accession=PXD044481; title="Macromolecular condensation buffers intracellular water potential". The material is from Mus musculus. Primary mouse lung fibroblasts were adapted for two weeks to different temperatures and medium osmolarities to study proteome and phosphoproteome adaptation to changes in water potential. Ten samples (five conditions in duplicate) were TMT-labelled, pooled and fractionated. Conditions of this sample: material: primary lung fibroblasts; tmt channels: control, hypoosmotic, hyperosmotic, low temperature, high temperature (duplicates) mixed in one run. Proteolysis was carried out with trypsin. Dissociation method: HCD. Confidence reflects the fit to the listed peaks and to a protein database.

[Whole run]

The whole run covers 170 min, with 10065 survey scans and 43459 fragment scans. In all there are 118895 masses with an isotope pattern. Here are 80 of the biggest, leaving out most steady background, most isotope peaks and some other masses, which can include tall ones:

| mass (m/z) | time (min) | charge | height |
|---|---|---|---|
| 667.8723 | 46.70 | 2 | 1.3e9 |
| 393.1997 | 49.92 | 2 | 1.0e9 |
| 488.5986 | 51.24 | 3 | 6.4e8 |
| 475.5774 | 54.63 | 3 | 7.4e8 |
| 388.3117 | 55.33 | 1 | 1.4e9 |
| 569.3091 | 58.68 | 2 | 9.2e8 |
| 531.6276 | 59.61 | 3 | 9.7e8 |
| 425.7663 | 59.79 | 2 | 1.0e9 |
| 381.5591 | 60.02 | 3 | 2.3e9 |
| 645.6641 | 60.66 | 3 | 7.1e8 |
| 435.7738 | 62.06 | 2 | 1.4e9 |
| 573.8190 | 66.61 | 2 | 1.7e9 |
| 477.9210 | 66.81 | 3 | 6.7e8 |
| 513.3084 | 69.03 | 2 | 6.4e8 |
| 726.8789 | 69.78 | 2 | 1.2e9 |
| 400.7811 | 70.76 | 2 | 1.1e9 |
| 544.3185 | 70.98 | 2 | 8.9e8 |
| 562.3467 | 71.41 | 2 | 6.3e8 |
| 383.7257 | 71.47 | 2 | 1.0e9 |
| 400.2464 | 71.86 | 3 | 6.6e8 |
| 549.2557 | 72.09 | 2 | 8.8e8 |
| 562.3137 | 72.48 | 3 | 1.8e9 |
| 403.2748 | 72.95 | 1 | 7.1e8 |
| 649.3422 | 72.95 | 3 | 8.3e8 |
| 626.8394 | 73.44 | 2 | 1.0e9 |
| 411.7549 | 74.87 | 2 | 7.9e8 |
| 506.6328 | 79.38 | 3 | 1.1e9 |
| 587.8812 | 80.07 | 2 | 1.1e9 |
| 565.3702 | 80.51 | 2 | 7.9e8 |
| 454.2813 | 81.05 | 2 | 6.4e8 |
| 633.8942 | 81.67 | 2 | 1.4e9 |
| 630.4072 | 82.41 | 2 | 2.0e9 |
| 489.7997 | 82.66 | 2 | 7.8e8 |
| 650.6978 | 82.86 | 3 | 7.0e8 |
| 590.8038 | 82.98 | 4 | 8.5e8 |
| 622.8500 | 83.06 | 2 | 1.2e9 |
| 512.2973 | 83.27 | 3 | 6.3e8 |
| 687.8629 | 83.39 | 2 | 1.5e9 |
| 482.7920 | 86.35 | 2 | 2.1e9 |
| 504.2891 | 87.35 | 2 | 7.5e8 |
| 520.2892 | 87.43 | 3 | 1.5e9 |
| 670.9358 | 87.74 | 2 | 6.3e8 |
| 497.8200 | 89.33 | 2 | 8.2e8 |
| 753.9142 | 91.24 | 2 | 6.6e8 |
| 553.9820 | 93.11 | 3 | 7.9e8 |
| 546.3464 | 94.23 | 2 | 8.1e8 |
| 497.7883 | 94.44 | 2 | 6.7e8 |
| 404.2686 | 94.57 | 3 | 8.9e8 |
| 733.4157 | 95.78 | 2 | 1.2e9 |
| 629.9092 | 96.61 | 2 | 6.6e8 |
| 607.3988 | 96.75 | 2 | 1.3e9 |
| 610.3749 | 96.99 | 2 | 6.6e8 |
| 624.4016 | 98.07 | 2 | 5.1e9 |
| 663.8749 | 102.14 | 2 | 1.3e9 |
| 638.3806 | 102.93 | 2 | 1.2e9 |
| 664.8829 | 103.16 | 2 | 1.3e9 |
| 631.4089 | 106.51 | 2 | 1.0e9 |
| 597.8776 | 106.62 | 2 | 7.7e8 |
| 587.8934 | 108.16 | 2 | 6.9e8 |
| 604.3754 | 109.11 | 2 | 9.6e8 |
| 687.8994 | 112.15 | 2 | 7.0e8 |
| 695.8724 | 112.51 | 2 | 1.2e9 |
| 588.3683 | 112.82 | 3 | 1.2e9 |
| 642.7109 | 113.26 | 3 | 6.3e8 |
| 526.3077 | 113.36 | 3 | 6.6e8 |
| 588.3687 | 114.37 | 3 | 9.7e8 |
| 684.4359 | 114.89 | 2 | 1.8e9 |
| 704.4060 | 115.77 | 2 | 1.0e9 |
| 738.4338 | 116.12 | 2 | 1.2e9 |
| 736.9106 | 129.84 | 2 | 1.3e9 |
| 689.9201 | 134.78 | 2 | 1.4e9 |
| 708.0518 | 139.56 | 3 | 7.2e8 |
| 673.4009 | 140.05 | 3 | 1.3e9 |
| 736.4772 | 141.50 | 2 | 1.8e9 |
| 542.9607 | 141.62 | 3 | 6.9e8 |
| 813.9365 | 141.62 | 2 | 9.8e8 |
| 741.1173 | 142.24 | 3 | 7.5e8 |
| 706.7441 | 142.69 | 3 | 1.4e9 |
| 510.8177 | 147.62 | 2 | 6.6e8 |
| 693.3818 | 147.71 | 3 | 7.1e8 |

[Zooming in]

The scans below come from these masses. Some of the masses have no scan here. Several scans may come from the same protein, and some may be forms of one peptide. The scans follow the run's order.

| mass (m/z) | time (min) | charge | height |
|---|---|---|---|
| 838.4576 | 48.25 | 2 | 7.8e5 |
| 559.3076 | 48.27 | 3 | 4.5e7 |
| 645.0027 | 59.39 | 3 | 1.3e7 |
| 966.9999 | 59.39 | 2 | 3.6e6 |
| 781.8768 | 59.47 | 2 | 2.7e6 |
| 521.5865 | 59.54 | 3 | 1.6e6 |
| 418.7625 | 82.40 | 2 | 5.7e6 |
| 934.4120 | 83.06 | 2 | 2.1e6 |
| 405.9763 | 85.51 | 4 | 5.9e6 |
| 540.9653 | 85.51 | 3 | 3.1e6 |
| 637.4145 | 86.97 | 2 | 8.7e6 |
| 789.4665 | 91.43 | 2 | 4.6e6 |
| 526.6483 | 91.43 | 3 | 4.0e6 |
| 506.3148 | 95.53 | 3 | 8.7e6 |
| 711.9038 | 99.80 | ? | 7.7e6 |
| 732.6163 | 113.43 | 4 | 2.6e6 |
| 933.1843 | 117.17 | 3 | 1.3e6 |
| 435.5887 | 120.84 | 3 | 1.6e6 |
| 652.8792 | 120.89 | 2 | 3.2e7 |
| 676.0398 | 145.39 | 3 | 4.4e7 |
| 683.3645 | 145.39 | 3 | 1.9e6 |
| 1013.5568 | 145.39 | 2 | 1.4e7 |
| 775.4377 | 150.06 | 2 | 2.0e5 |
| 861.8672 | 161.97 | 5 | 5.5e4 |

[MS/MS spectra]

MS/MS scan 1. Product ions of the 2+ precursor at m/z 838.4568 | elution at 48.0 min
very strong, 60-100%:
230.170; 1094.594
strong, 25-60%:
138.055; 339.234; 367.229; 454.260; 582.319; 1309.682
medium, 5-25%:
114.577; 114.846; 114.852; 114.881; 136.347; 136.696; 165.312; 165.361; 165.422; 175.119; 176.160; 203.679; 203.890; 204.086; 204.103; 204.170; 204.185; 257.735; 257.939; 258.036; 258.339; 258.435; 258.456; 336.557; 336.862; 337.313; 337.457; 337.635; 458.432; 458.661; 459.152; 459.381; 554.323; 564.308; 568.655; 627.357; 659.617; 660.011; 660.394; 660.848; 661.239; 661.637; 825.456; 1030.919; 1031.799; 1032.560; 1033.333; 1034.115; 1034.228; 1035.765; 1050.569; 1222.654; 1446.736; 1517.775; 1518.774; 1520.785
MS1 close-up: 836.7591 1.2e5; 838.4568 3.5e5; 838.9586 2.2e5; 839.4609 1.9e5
Interpreted peaks: 175.119 [y1], 230.170 [whole tag], 339.234 [a1], 367.229 [b1], 454.260 [b2], 554.323 [a3], 564.308 [b3-H2O], 582.319 [b3], 627.357 [y5], 825.456 [y7], 1094.594 [y10], 1222.654 [y11], 1309.682 [y12]
Candidate sequences:
1. [+229.1629]-HSQPATPTPLQNR [0.99]

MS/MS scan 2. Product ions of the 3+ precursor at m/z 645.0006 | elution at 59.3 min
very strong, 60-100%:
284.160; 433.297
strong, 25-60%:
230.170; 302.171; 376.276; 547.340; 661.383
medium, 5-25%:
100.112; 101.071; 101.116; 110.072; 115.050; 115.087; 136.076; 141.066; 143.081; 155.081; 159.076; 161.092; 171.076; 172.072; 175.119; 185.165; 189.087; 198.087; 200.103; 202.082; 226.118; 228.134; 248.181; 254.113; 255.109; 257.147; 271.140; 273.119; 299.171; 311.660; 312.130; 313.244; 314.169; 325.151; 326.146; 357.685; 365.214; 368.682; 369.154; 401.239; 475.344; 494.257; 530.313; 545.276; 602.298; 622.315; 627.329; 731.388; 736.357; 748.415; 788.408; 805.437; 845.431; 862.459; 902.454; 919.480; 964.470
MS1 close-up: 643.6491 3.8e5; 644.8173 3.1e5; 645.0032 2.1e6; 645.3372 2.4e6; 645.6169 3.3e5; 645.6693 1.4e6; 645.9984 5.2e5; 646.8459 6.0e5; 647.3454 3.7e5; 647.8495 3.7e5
Interpreted peaks: 101.071 [imm. Q], 115.050 [int GG], 115.087 [int AA-CO], 141.066 [int GT-H2O], 143.081 [int AA], 159.076 [int GT], 161.092 [a2], 171.076 [b2-H2O], 172.072 [int NG], 189.087 [b2], 200.103 [int QA], 202.082 [int SN], 228.134 [int VQ], 230.170 [whole tag], 271.140 [int QAA], 273.119 [int GGGT], 284.160 [b3-H2O], 299.171 [int VQA], 302.171 [b3], 376.276 [y1], 401.239 [b4], 433.297 [y2], 530.313 [y3-NH3], 547.340 [y3], 661.383 [y4], 731.388 [y5-NH3], 748.415 [y5], 788.408 [y6-NH3], 805.437 [y6], 845.431 [y7-NH3], 862.459 [y7], 902.454 [y8-NH3], 919.480 [y8]
Candidate sequences:
1. TSIVQAAAGGGTGGGSNNGK[+229.1629] [0.99]

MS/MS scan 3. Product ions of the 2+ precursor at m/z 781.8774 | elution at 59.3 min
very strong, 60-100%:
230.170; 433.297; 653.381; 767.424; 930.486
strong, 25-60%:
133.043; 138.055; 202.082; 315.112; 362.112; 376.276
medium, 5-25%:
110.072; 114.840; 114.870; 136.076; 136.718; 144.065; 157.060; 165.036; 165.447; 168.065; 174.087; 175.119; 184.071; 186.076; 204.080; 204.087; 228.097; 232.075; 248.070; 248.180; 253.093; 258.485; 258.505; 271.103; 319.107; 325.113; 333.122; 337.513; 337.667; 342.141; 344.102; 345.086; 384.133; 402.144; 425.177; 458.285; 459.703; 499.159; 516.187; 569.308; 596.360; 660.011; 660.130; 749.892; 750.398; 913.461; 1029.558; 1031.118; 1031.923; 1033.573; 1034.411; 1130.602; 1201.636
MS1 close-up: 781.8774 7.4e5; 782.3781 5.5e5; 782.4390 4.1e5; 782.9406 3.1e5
Interpreted peaks: 133.043 [imm. C(cam)], 136.076 [imm. Y], 174.087 [a2], 184.071 [b2-H2O], 202.082 [b2], 204.080 [int C[+57.0215]A-CO], 230.170 [whole tag], 232.075 [int C[+57.0215]A], 248.070 [int SC[+57.0215]], 315.112 [int C[+57.0215]AT-H2O], 319.107 [int SC[+57.0215]A], 333.122 [int C[+57.0215]AT], 344.102 [b3-H2O], 345.086 [b3-NH3], 362.112 [b3], 376.276 [y1], 433.297 [y2], 516.187 [b5-H2O], 596.360 [y3], 653.381 [y4], 750.398 [y5-NH3], 767.424 [y5], 913.461 [y6-NH3], 930.486 [y6], 1029.558 [y7], 1130.602 [y8], 1201.636 [y9]
Candidate sequences:
1. NSC[+57.0215]ATVYNGYGK[+229.1629] [0.99]

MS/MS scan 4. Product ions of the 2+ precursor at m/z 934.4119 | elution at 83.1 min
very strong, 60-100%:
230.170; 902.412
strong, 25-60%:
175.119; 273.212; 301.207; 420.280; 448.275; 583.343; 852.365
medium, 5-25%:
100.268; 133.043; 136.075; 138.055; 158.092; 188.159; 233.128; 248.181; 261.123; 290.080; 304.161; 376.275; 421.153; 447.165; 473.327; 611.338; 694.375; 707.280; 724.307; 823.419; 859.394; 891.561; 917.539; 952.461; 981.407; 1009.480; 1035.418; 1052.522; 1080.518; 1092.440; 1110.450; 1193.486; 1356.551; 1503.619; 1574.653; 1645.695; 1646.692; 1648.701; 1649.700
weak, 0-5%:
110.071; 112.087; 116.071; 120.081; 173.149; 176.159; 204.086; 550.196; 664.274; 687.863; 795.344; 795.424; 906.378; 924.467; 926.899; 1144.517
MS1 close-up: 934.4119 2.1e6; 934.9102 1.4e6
Interpreted peaks: 112.087 [imm. R-NH3], 120.081 [imm. F], 133.043 [imm. C(cam)], 136.075 [imm. Y], 158.092 [y1-NH3], 175.119 [y1], 230.170 [whole tag], 233.128 [int PY-CO], 261.123 [int PY], 273.212 [a1], 290.080 [int C[+57.0215]E], 301.207 [b1], 304.161 [y2], 420.280 [a2], 421.153 [int PYC[+57.0215]], 447.165 [y3-NH3], 448.275 [b2], 550.196 [int PYC[+57.0215]E], 583.343 [a3], 611.338 [b3], 694.375 [b4-CH4SO], 707.280 [y5-NH3], 724.307 [y5], 795.344 [y6], 823.419 [b5-CH4SO], 852.365 [y7], 902.412 [precursor-CH4SO²⁺], 952.461 [b6-CH4SO], 981.407 [y8], 1009.480 [b7-CH4SO], 1080.518 [b8-CH4SO], 1092.440 [y9-H2O], 1110.450 [y9], 1144.517 [b8], 1193.486 [y10-CH4SO], 1356.551 [y11-CH4SO], 1503.619 [y12-CH4SO]
Candidate sequences:
1. [+229.1629]-AFYM[+15.9949]EEGAPYC[+57.0215]ER [0.99]

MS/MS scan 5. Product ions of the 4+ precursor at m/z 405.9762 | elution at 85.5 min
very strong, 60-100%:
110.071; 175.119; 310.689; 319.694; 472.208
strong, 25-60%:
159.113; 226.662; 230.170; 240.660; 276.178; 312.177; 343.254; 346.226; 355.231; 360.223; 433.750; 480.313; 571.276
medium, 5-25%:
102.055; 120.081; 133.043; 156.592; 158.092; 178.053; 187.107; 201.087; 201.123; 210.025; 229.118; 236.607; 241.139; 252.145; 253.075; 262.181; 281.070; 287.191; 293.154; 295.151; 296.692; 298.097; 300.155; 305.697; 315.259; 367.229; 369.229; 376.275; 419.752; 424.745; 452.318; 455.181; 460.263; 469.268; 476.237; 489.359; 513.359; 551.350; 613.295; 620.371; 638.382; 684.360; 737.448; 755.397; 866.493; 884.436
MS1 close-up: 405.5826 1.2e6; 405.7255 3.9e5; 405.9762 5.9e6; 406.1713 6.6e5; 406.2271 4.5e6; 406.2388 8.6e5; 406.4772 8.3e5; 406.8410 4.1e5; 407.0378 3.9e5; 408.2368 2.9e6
Interpreted peaks: 102.055 [imm. E], 110.071 [imm. H], 133.043 [imm. C(cam)], 156.592 [y2²⁺], 158.092 [y1-NH3], 159.113 [int SV-CO], 175.119 [y1], 187.107 [int SV], 201.087 [int EA], 201.123 [int VE-CO], 229.118 [int VE], 230.170 [whole tag], 236.607 [y3²⁺], 240.660 [b2²⁺], 276.178 [b3²⁺], 295.151 [y2-NH3], 298.097 [int C[+57.0215]H], 300.155 [int VEA], 310.689 [b4-H2O²⁺], 312.177 [y2], 315.259 [a1], 319.694 [b4²⁺], 343.254 [b1], 360.223 [b5-H2O²⁺], 369.229 [b5²⁺], 424.745 [b6-H2O²⁺], 433.750 [b6²⁺], 452.318 [a2], 455.181 [y3-NH3], 460.263 [b7-H2O²⁺], 469.268 [b7²⁺], 472.208 [y3], 480.313 [b2], 551.350 [b3], 571.276 [y4], 620.371 [b4-H2O], 638.382 [b4], 684.360 [y5], 737.448 [b5], 755.397 [y6], 866.493 [b6], 884.436 [y7]
Candidate sequences:
1. [+229.1629]-LHASVEALVC[+57.0215]HR [0.99]

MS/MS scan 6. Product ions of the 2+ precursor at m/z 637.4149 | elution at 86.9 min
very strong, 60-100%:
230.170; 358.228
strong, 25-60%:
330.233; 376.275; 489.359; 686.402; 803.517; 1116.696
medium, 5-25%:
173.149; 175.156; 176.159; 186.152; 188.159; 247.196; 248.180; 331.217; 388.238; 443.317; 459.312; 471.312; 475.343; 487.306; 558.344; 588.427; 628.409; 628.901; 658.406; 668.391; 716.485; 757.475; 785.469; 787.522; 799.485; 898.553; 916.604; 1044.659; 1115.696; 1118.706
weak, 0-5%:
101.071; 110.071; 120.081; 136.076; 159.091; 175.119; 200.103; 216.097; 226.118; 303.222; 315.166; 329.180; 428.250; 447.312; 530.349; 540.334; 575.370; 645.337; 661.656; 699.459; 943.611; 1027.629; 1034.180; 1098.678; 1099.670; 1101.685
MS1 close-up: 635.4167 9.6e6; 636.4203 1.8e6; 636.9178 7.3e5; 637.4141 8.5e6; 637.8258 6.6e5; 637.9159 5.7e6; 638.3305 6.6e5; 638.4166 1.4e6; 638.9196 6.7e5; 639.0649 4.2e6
Interpreted peaks: 101.071 [imm. Q], 216.097 [int SQ], 230.170 [whole tag], 315.166 [int SQV], 329.180 [int ISQ], 330.233 [a1], 358.228 [b1], 376.275 [y1], 428.250 [int ISQV], 443.317 [a2], 471.312 [b2], 489.359 [y2], 530.349 [a3], 540.334 [b3-H2O], 558.344 [b3], 588.427 [y3], 628.409 [precursor-H2O²⁺], 628.901 [precursor-NH3²⁺], 658.406 [a4], 668.391 [b4-H2O], 686.402 [b4], 699.459 [y4-NH3], 716.485 [y4], 757.475 [a5], 785.469 [b5], 803.517 [y5], 898.553 [b6], 916.604 [y6]
Candidate sequences:
1. [+229.1629]-QISQVLK[+229.1629] [0.80]
2. [+229.1629]-TGVAQLVK[+229.1629] [0.05]
3. something else [0.15]

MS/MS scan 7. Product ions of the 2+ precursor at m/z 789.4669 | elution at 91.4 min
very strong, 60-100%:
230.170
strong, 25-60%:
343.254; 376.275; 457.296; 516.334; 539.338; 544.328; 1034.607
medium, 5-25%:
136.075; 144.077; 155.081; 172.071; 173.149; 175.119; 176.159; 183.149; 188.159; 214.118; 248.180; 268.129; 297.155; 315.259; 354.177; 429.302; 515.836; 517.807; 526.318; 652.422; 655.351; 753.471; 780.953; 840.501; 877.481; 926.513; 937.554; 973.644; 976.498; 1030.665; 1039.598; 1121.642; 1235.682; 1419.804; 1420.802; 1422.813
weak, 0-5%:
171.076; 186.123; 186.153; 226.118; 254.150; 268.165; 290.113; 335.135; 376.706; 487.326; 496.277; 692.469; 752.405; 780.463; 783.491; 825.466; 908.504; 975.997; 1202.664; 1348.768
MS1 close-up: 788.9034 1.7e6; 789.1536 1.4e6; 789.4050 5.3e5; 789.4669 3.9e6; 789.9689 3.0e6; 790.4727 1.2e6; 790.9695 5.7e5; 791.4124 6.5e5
Interpreted peaks: 136.075 [imm. Y], 230.170 [whole tag], 315.259 [a1], 343.254 [b1], 376.275 [y1], 429.302 [a2], 457.296 [b2], 496.277 [int PPSTI], 516.334 [a3], 517.807 [y7²⁺], 526.318 [b3-H2O], 539.338 [y2], 544.328 [b3], 652.422 [y3], 753.471 [y4], 780.463 [precursor-H2O²⁺], 780.953 [precursor-NH3²⁺], 825.466 [b6], 840.501 [y5], 908.504 [b7-H2O], 926.513 [b7], 937.554 [y6], 1034.607 [y7], 1039.598 [b8], 1121.642 [y8], 1202.664 [b9], 1235.682 [y9]
Candidate sequences:
1. [+229.1629]-LNSPPSTIYK[+229.1629] [0.99]

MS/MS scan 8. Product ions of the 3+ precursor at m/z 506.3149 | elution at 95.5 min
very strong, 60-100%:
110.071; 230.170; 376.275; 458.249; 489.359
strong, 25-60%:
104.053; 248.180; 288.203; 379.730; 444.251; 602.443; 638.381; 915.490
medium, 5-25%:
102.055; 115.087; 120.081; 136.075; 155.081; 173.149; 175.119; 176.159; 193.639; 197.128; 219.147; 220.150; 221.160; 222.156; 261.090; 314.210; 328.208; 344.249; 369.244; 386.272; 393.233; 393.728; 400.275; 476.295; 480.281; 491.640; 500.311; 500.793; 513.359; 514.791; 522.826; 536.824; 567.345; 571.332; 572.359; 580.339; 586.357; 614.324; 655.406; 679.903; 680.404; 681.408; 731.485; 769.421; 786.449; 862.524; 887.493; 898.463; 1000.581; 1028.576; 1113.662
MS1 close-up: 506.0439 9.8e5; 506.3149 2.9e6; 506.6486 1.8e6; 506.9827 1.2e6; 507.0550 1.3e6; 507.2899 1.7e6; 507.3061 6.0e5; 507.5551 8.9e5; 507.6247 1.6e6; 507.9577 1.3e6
Interpreted peaks: 102.055 [imm. E], 104.053 [imm. M], 193.639 [b1²⁺], 230.170 [whole tag], 261.090 [int ME], 328.208 [b4²⁺], 376.275 [y1], 386.272 [b1], 393.728 [b5²⁺], 458.249 [b6²⁺], 489.359 [y2], 500.311 [precursor-H2O³⁺], 514.791 [b7²⁺], 567.345 [b3-NH3], 571.332 [b8²⁺], 602.443 [y3], 638.381 [b4-NH3], 655.406 [b4], 731.485 [y4], 769.421 [b5-NH3], 786.449 [b5], 862.524 [y5], 887.493 [a6], 898.463 [b6-NH3], 915.490 [b6], 1000.581 [a7], 1028.576 [b7], 1113.662 [y8-H2O]
Candidate sequences:
1. [+229.1629]-RPTAMELLK[+229.1629] [0.99]

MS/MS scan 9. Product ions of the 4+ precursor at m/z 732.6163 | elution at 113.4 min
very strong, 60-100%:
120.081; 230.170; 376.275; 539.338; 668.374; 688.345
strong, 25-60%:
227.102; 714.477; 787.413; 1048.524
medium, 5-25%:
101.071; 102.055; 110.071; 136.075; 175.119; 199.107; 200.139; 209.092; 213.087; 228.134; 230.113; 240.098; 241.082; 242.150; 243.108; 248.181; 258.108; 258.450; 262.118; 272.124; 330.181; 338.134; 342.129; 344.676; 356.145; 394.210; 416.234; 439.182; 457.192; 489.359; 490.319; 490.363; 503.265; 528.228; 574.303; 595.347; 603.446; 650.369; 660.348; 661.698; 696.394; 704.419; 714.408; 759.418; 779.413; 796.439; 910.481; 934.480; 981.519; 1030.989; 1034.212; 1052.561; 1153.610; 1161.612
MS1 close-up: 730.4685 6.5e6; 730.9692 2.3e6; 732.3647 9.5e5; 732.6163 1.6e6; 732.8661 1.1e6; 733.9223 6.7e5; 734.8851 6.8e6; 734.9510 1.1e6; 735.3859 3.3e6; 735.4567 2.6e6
Interpreted peaks: none made
Candidate sequences: unknown

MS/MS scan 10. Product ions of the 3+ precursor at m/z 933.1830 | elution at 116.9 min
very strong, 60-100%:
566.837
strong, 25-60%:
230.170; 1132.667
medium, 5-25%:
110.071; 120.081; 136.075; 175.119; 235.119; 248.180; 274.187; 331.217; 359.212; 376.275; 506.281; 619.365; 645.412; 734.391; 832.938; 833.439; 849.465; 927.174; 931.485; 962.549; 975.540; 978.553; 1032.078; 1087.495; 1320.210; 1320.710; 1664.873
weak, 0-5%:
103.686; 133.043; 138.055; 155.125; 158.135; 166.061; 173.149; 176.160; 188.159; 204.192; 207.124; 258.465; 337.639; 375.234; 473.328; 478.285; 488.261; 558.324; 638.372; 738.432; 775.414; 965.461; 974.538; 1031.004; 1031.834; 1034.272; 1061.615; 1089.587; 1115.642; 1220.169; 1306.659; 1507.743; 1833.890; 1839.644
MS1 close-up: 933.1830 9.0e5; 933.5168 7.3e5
Interpreted peaks: 120.081 [imm. F], 133.043 [imm. C(cam)], 230.170 [whole tag], 331.217 [a1], 359.212 [b1], 376.275 [y1], 478.285 [a2], 488.261 [int PSFR], 506.281 [b2], 558.324 [y8-NH3²⁺], 566.837 [y8²⁺], 619.365 [b3], 645.412 [y4], 734.391 [b4], 832.938 [b10²⁺], 833.439 [b10²⁺+i], 927.174 [precursor-NH3³⁺], 965.461 [b6], 1032.078 [y14²⁺], 1089.587 [y15²⁺], 1115.642 [y8-NH3], 1132.667 [y8], 1664.873 [b10]
Candidate sequences:
1. [+229.1629]-EFIDAC[+57.0215]LNK[+229.1629]DPSFRPTAK[+229.1629] as its M+1 isotope [0.99]

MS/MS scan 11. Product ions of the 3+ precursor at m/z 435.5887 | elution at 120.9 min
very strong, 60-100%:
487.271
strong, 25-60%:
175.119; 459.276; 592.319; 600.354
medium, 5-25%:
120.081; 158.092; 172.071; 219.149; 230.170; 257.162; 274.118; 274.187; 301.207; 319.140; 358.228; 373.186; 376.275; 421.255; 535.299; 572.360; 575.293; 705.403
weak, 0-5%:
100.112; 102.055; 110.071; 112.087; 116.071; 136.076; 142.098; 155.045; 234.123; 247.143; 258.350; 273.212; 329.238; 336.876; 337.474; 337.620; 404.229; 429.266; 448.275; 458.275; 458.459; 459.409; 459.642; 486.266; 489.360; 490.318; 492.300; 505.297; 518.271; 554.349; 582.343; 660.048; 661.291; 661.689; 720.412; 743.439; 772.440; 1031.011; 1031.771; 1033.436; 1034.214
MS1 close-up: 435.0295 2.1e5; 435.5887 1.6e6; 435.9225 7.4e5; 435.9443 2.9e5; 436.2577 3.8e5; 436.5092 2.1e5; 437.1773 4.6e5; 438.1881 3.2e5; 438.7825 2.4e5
Interpreted peaks: 102.055 [imm. E], 112.087 [imm. R-NH3], 120.081 [imm. F], 158.092 [y1-NH3], 172.071 [int GN], 175.119 [y1], 219.149 [int FV-CO], 230.170 [whole tag], 247.143 [int FV], 257.162 [y2-NH3], 273.212 [a1], 274.187 [y2], 301.207 [b1], 319.140 [int GNF], 358.228 [b2], 404.229 [y3-NH3], 421.255 [y3], 459.276 [a3], 487.271 [b3], 518.271 [y4-NH3], 535.299 [y4], 572.360 [a4], 575.293 [y5-NH3], 582.343 [b4-H2O], 592.319 [y5], 600.354 [b4], 705.403 [y6]
Candidate sequences:
1. [+229.1629]-AGELIGNFVR [0.99]

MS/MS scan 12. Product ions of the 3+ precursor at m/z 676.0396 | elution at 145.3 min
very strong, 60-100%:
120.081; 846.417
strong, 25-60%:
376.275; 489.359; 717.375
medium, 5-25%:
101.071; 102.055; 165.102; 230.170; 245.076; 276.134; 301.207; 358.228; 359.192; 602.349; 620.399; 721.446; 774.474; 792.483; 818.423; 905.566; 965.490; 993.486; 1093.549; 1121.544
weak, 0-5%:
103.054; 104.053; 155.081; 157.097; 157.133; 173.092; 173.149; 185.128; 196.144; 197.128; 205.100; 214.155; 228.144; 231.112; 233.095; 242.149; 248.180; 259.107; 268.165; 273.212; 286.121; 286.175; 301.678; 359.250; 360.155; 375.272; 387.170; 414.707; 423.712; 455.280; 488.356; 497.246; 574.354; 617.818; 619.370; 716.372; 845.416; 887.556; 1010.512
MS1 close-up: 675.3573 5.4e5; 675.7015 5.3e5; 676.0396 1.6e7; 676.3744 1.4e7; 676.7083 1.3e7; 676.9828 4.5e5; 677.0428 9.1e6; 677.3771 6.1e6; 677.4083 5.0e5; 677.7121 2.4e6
Interpreted peaks: 101.071 [imm. Q], 102.055 [imm. E], 104.053 [imm. M], 120.081 [imm. F], 155.081 [int GP], 157.133 [int IA-CO], 173.092 [int AT], 185.128 [int IA], 205.100 [int TM-CO], 214.155 [int QI-CO], 230.170 [whole tag], 233.095 [int TM], 242.149 [int QI], 245.076 [int DE], 268.165 [int IAT-H2O], 273.212 [a1], 276.134 [int FQ], 286.175 [int IAT], 301.207 [b1], 358.228 [b2], 359.250 [y1-NH3], 360.155 [int PFD], 376.275 [y1], 455.280 [b3], 489.359 [y2], 574.354 [a4], 602.349 [b4], 620.399 [y3], 717.375 [b5], 721.446 [y4], 774.474 [y5-H2O], 792.483 [y5], 818.423 [a6], 846.417 [b6], 887.556 [y6-H2O], 905.566 [y6], 965.490 [a7], 993.486 [b7], 1093.549 [a8], 1121.544 [b8]
Candidate sequences:
1. [+229.1629]-AGPFDEFQIATMLK[+229.1629] [0.99]

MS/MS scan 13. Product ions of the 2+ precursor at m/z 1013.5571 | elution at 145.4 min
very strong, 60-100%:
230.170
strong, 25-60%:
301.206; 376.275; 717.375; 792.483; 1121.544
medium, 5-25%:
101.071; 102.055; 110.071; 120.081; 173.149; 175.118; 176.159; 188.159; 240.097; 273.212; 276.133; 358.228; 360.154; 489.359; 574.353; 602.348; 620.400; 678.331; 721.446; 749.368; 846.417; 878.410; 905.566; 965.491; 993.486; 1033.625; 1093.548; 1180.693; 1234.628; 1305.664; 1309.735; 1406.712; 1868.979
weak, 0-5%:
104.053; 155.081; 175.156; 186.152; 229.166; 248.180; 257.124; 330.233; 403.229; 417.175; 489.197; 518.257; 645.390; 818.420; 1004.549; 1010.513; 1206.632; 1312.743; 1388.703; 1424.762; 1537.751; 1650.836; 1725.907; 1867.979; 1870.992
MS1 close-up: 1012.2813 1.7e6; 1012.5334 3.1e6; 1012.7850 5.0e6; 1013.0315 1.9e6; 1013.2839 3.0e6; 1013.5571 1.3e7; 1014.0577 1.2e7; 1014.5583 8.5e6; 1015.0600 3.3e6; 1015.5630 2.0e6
Same neutral mass as scan 12, at another charge and at about the same time. Shared peaks include scan 12's b7, b8, y1, y2, y3, y4, y5 and y6.
Interpreted peaks: 101.071 [imm. Q], 102.055 [imm. E], 104.053 [imm. M], 120.081 [imm. F], 155.081 [int GP], 230.170 [whole tag], 273.212 [a1], 276.133 [int FQ], 301.206 [b1], 330.233 [a2], 358.228 [b2], 360.154 [int PFD], 376.275 [y1], 417.175 [int GPFD], 489.197 [int PFDE], 489.359 [y2], 518.257 [int EFQI], 574.353 [a4], 602.348 [b4], 620.400 [y3], 717.375 [b5], 721.446 [y4], 792.483 [y5], 818.420 [a6], 846.417 [b6], 905.566 [y6], 965.491 [a7], 993.486 [b7], 1004.549 [precursor-H2O²⁺], 1033.625 [y7], 1093.548 [a8], 1121.544 [b8], 1180.693 [y8], 1206.632 [a9], 1234.628 [b9], 1305.664 [b10], 1309.735 [y9], 1388.703 [b11-H2O], 1406.712 [b11], 1424.762 [y10], 1537.751 [b12], 1650.836 [b13], 1725.907 [y13]
Candidate sequences:
1. [+229.1629]-AGPFDEFQIATMLK[+229.1629] [0.99]

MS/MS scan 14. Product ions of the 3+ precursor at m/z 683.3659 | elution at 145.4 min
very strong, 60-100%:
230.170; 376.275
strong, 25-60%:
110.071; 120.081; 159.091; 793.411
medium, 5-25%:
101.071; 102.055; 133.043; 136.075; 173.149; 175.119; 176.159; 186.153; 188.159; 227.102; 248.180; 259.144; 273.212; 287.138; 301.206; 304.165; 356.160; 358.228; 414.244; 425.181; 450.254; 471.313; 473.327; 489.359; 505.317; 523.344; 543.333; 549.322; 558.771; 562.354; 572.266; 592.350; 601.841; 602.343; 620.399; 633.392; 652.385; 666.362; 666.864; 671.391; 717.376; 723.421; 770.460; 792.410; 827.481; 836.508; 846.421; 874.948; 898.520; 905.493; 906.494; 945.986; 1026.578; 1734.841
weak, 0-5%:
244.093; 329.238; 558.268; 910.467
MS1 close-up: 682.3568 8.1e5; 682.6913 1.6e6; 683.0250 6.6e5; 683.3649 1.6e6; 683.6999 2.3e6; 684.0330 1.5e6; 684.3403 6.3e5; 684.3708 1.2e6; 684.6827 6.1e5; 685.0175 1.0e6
Interpreted peaks: none made
Candidate sequences: no reliable match

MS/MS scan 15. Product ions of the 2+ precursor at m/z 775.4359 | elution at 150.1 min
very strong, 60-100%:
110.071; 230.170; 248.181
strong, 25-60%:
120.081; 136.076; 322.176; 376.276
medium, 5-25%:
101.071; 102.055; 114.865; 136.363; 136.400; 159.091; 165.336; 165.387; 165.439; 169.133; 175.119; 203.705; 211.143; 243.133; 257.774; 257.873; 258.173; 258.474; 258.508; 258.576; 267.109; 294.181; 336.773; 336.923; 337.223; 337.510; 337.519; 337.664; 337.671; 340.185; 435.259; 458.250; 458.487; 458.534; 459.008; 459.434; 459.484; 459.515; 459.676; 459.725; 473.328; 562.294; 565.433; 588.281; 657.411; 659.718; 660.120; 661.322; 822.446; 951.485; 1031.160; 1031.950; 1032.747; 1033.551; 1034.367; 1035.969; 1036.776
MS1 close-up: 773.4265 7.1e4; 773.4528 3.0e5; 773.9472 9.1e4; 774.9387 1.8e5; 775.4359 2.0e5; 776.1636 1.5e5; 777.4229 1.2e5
Interpreted peaks: none made
Candidate sequences: no peptide assigned

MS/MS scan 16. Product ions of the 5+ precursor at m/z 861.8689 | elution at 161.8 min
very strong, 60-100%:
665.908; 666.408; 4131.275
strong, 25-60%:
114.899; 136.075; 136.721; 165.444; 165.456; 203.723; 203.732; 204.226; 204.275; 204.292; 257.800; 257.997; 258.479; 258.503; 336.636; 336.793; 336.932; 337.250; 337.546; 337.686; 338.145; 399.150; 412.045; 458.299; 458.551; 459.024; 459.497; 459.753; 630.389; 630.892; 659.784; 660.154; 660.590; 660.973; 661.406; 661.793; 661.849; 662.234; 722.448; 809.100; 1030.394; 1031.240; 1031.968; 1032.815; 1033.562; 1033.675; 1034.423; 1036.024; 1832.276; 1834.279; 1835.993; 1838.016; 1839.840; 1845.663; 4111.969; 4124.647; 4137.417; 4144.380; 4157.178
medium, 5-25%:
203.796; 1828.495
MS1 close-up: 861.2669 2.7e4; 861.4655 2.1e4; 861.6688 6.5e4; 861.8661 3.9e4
Interpreted peaks: none made
Candidate sequences: unidentified

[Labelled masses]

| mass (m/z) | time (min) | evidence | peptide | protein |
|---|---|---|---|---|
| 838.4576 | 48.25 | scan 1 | [+229.1629]-HSQPATPTPLQNR | Pdlim7 |
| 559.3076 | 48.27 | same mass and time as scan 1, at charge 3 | [+229.1629]-HSQPATPTPLQNR | Pdlim7 |
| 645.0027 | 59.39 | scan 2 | TSIVQAAAGGGTGGGSNNGK[+229.1629] | Pdlim7 |
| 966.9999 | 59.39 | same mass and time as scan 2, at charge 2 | TSIVQAAAGGGTGGGSNNGK[+229.1629] | Pdlim7 |
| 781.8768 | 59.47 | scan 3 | NSC[+57.0215]ATVYNGYGK[+229.1629] | Fndc3b |
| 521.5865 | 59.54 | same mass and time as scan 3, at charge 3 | NSC[+57.0215]ATVYNGYGK[+229.1629] | Fndc3b |
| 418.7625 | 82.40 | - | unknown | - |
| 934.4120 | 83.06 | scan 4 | [+229.1629]-AFYM[+15.9949]EEGAPYC[+57.0215]ER | Pdlim7 |
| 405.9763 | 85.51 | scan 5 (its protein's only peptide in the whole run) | [+229.1629]-LHASVEALVC[+57.0215]HR | Snx2 (rests on one peptide) |
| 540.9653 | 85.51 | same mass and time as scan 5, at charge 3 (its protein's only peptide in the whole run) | [+229.1629]-LHASVEALVC[+57.0215]HR | Snx2 (rests on one peptide) |
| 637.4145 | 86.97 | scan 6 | [+229.1629]-QISQVLK[+229.1629] (uncertain) | - |
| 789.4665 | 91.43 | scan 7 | [+229.1629]-LNSPPSTIYK[+229.1629] | Fndc3b |
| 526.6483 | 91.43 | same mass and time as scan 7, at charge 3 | [+229.1629]-LNSPPSTIYK[+229.1629] | Fndc3b |
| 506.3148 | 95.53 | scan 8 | [+229.1629]-RPTAMELLK[+229.1629] | Eif2ak4 |
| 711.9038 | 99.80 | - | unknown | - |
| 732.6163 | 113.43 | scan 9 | unknown | - |
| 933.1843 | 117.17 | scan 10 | [+229.1629]-EFIDAC[+57.0215]LNK[+229.1629]DPSFRPTAK[+229.1629] as its M+1 isotope | Stk26 |
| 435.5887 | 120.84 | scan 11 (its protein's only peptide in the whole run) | [+229.1629]-AGELIGNFVR | Pdcl (rests on one peptide) |
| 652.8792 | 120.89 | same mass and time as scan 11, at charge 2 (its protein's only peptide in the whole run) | [+229.1629]-AGELIGNFVR | Pdcl (rests on one peptide) |
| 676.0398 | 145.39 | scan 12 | [+229.1629]-AGPFDEFQIATMLK[+229.1629] | Stk26 |
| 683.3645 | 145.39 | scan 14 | unknown | - |
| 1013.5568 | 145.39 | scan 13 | [+229.1629]-AGPFDEFQIATMLK[+229.1629] | Stk26 |
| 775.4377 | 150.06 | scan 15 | unknown | - |
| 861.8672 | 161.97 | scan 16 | unknown | - |

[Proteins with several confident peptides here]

- Scans 1, 2 and 4: 3 peptides of PDZ and LIM domain protein 7 (Pdlim7, Q3TJD7). These scans cover residues 246-278 and 378-390 of its 457 residues.
- Scans 3 and 7: 2 peptides of Fibronectin type III domain-containing protein 3B (Fndc3b, Q6NWW9). These scans cover residues 206-227 of its 1207 residues.
- Scans 10, 12 and 13: 2 peptides of Serine/threonine-protein kinase 26 (Stk26, Q99JT2). These scans cover residues 113-126 and 249-266 of its 416 residues.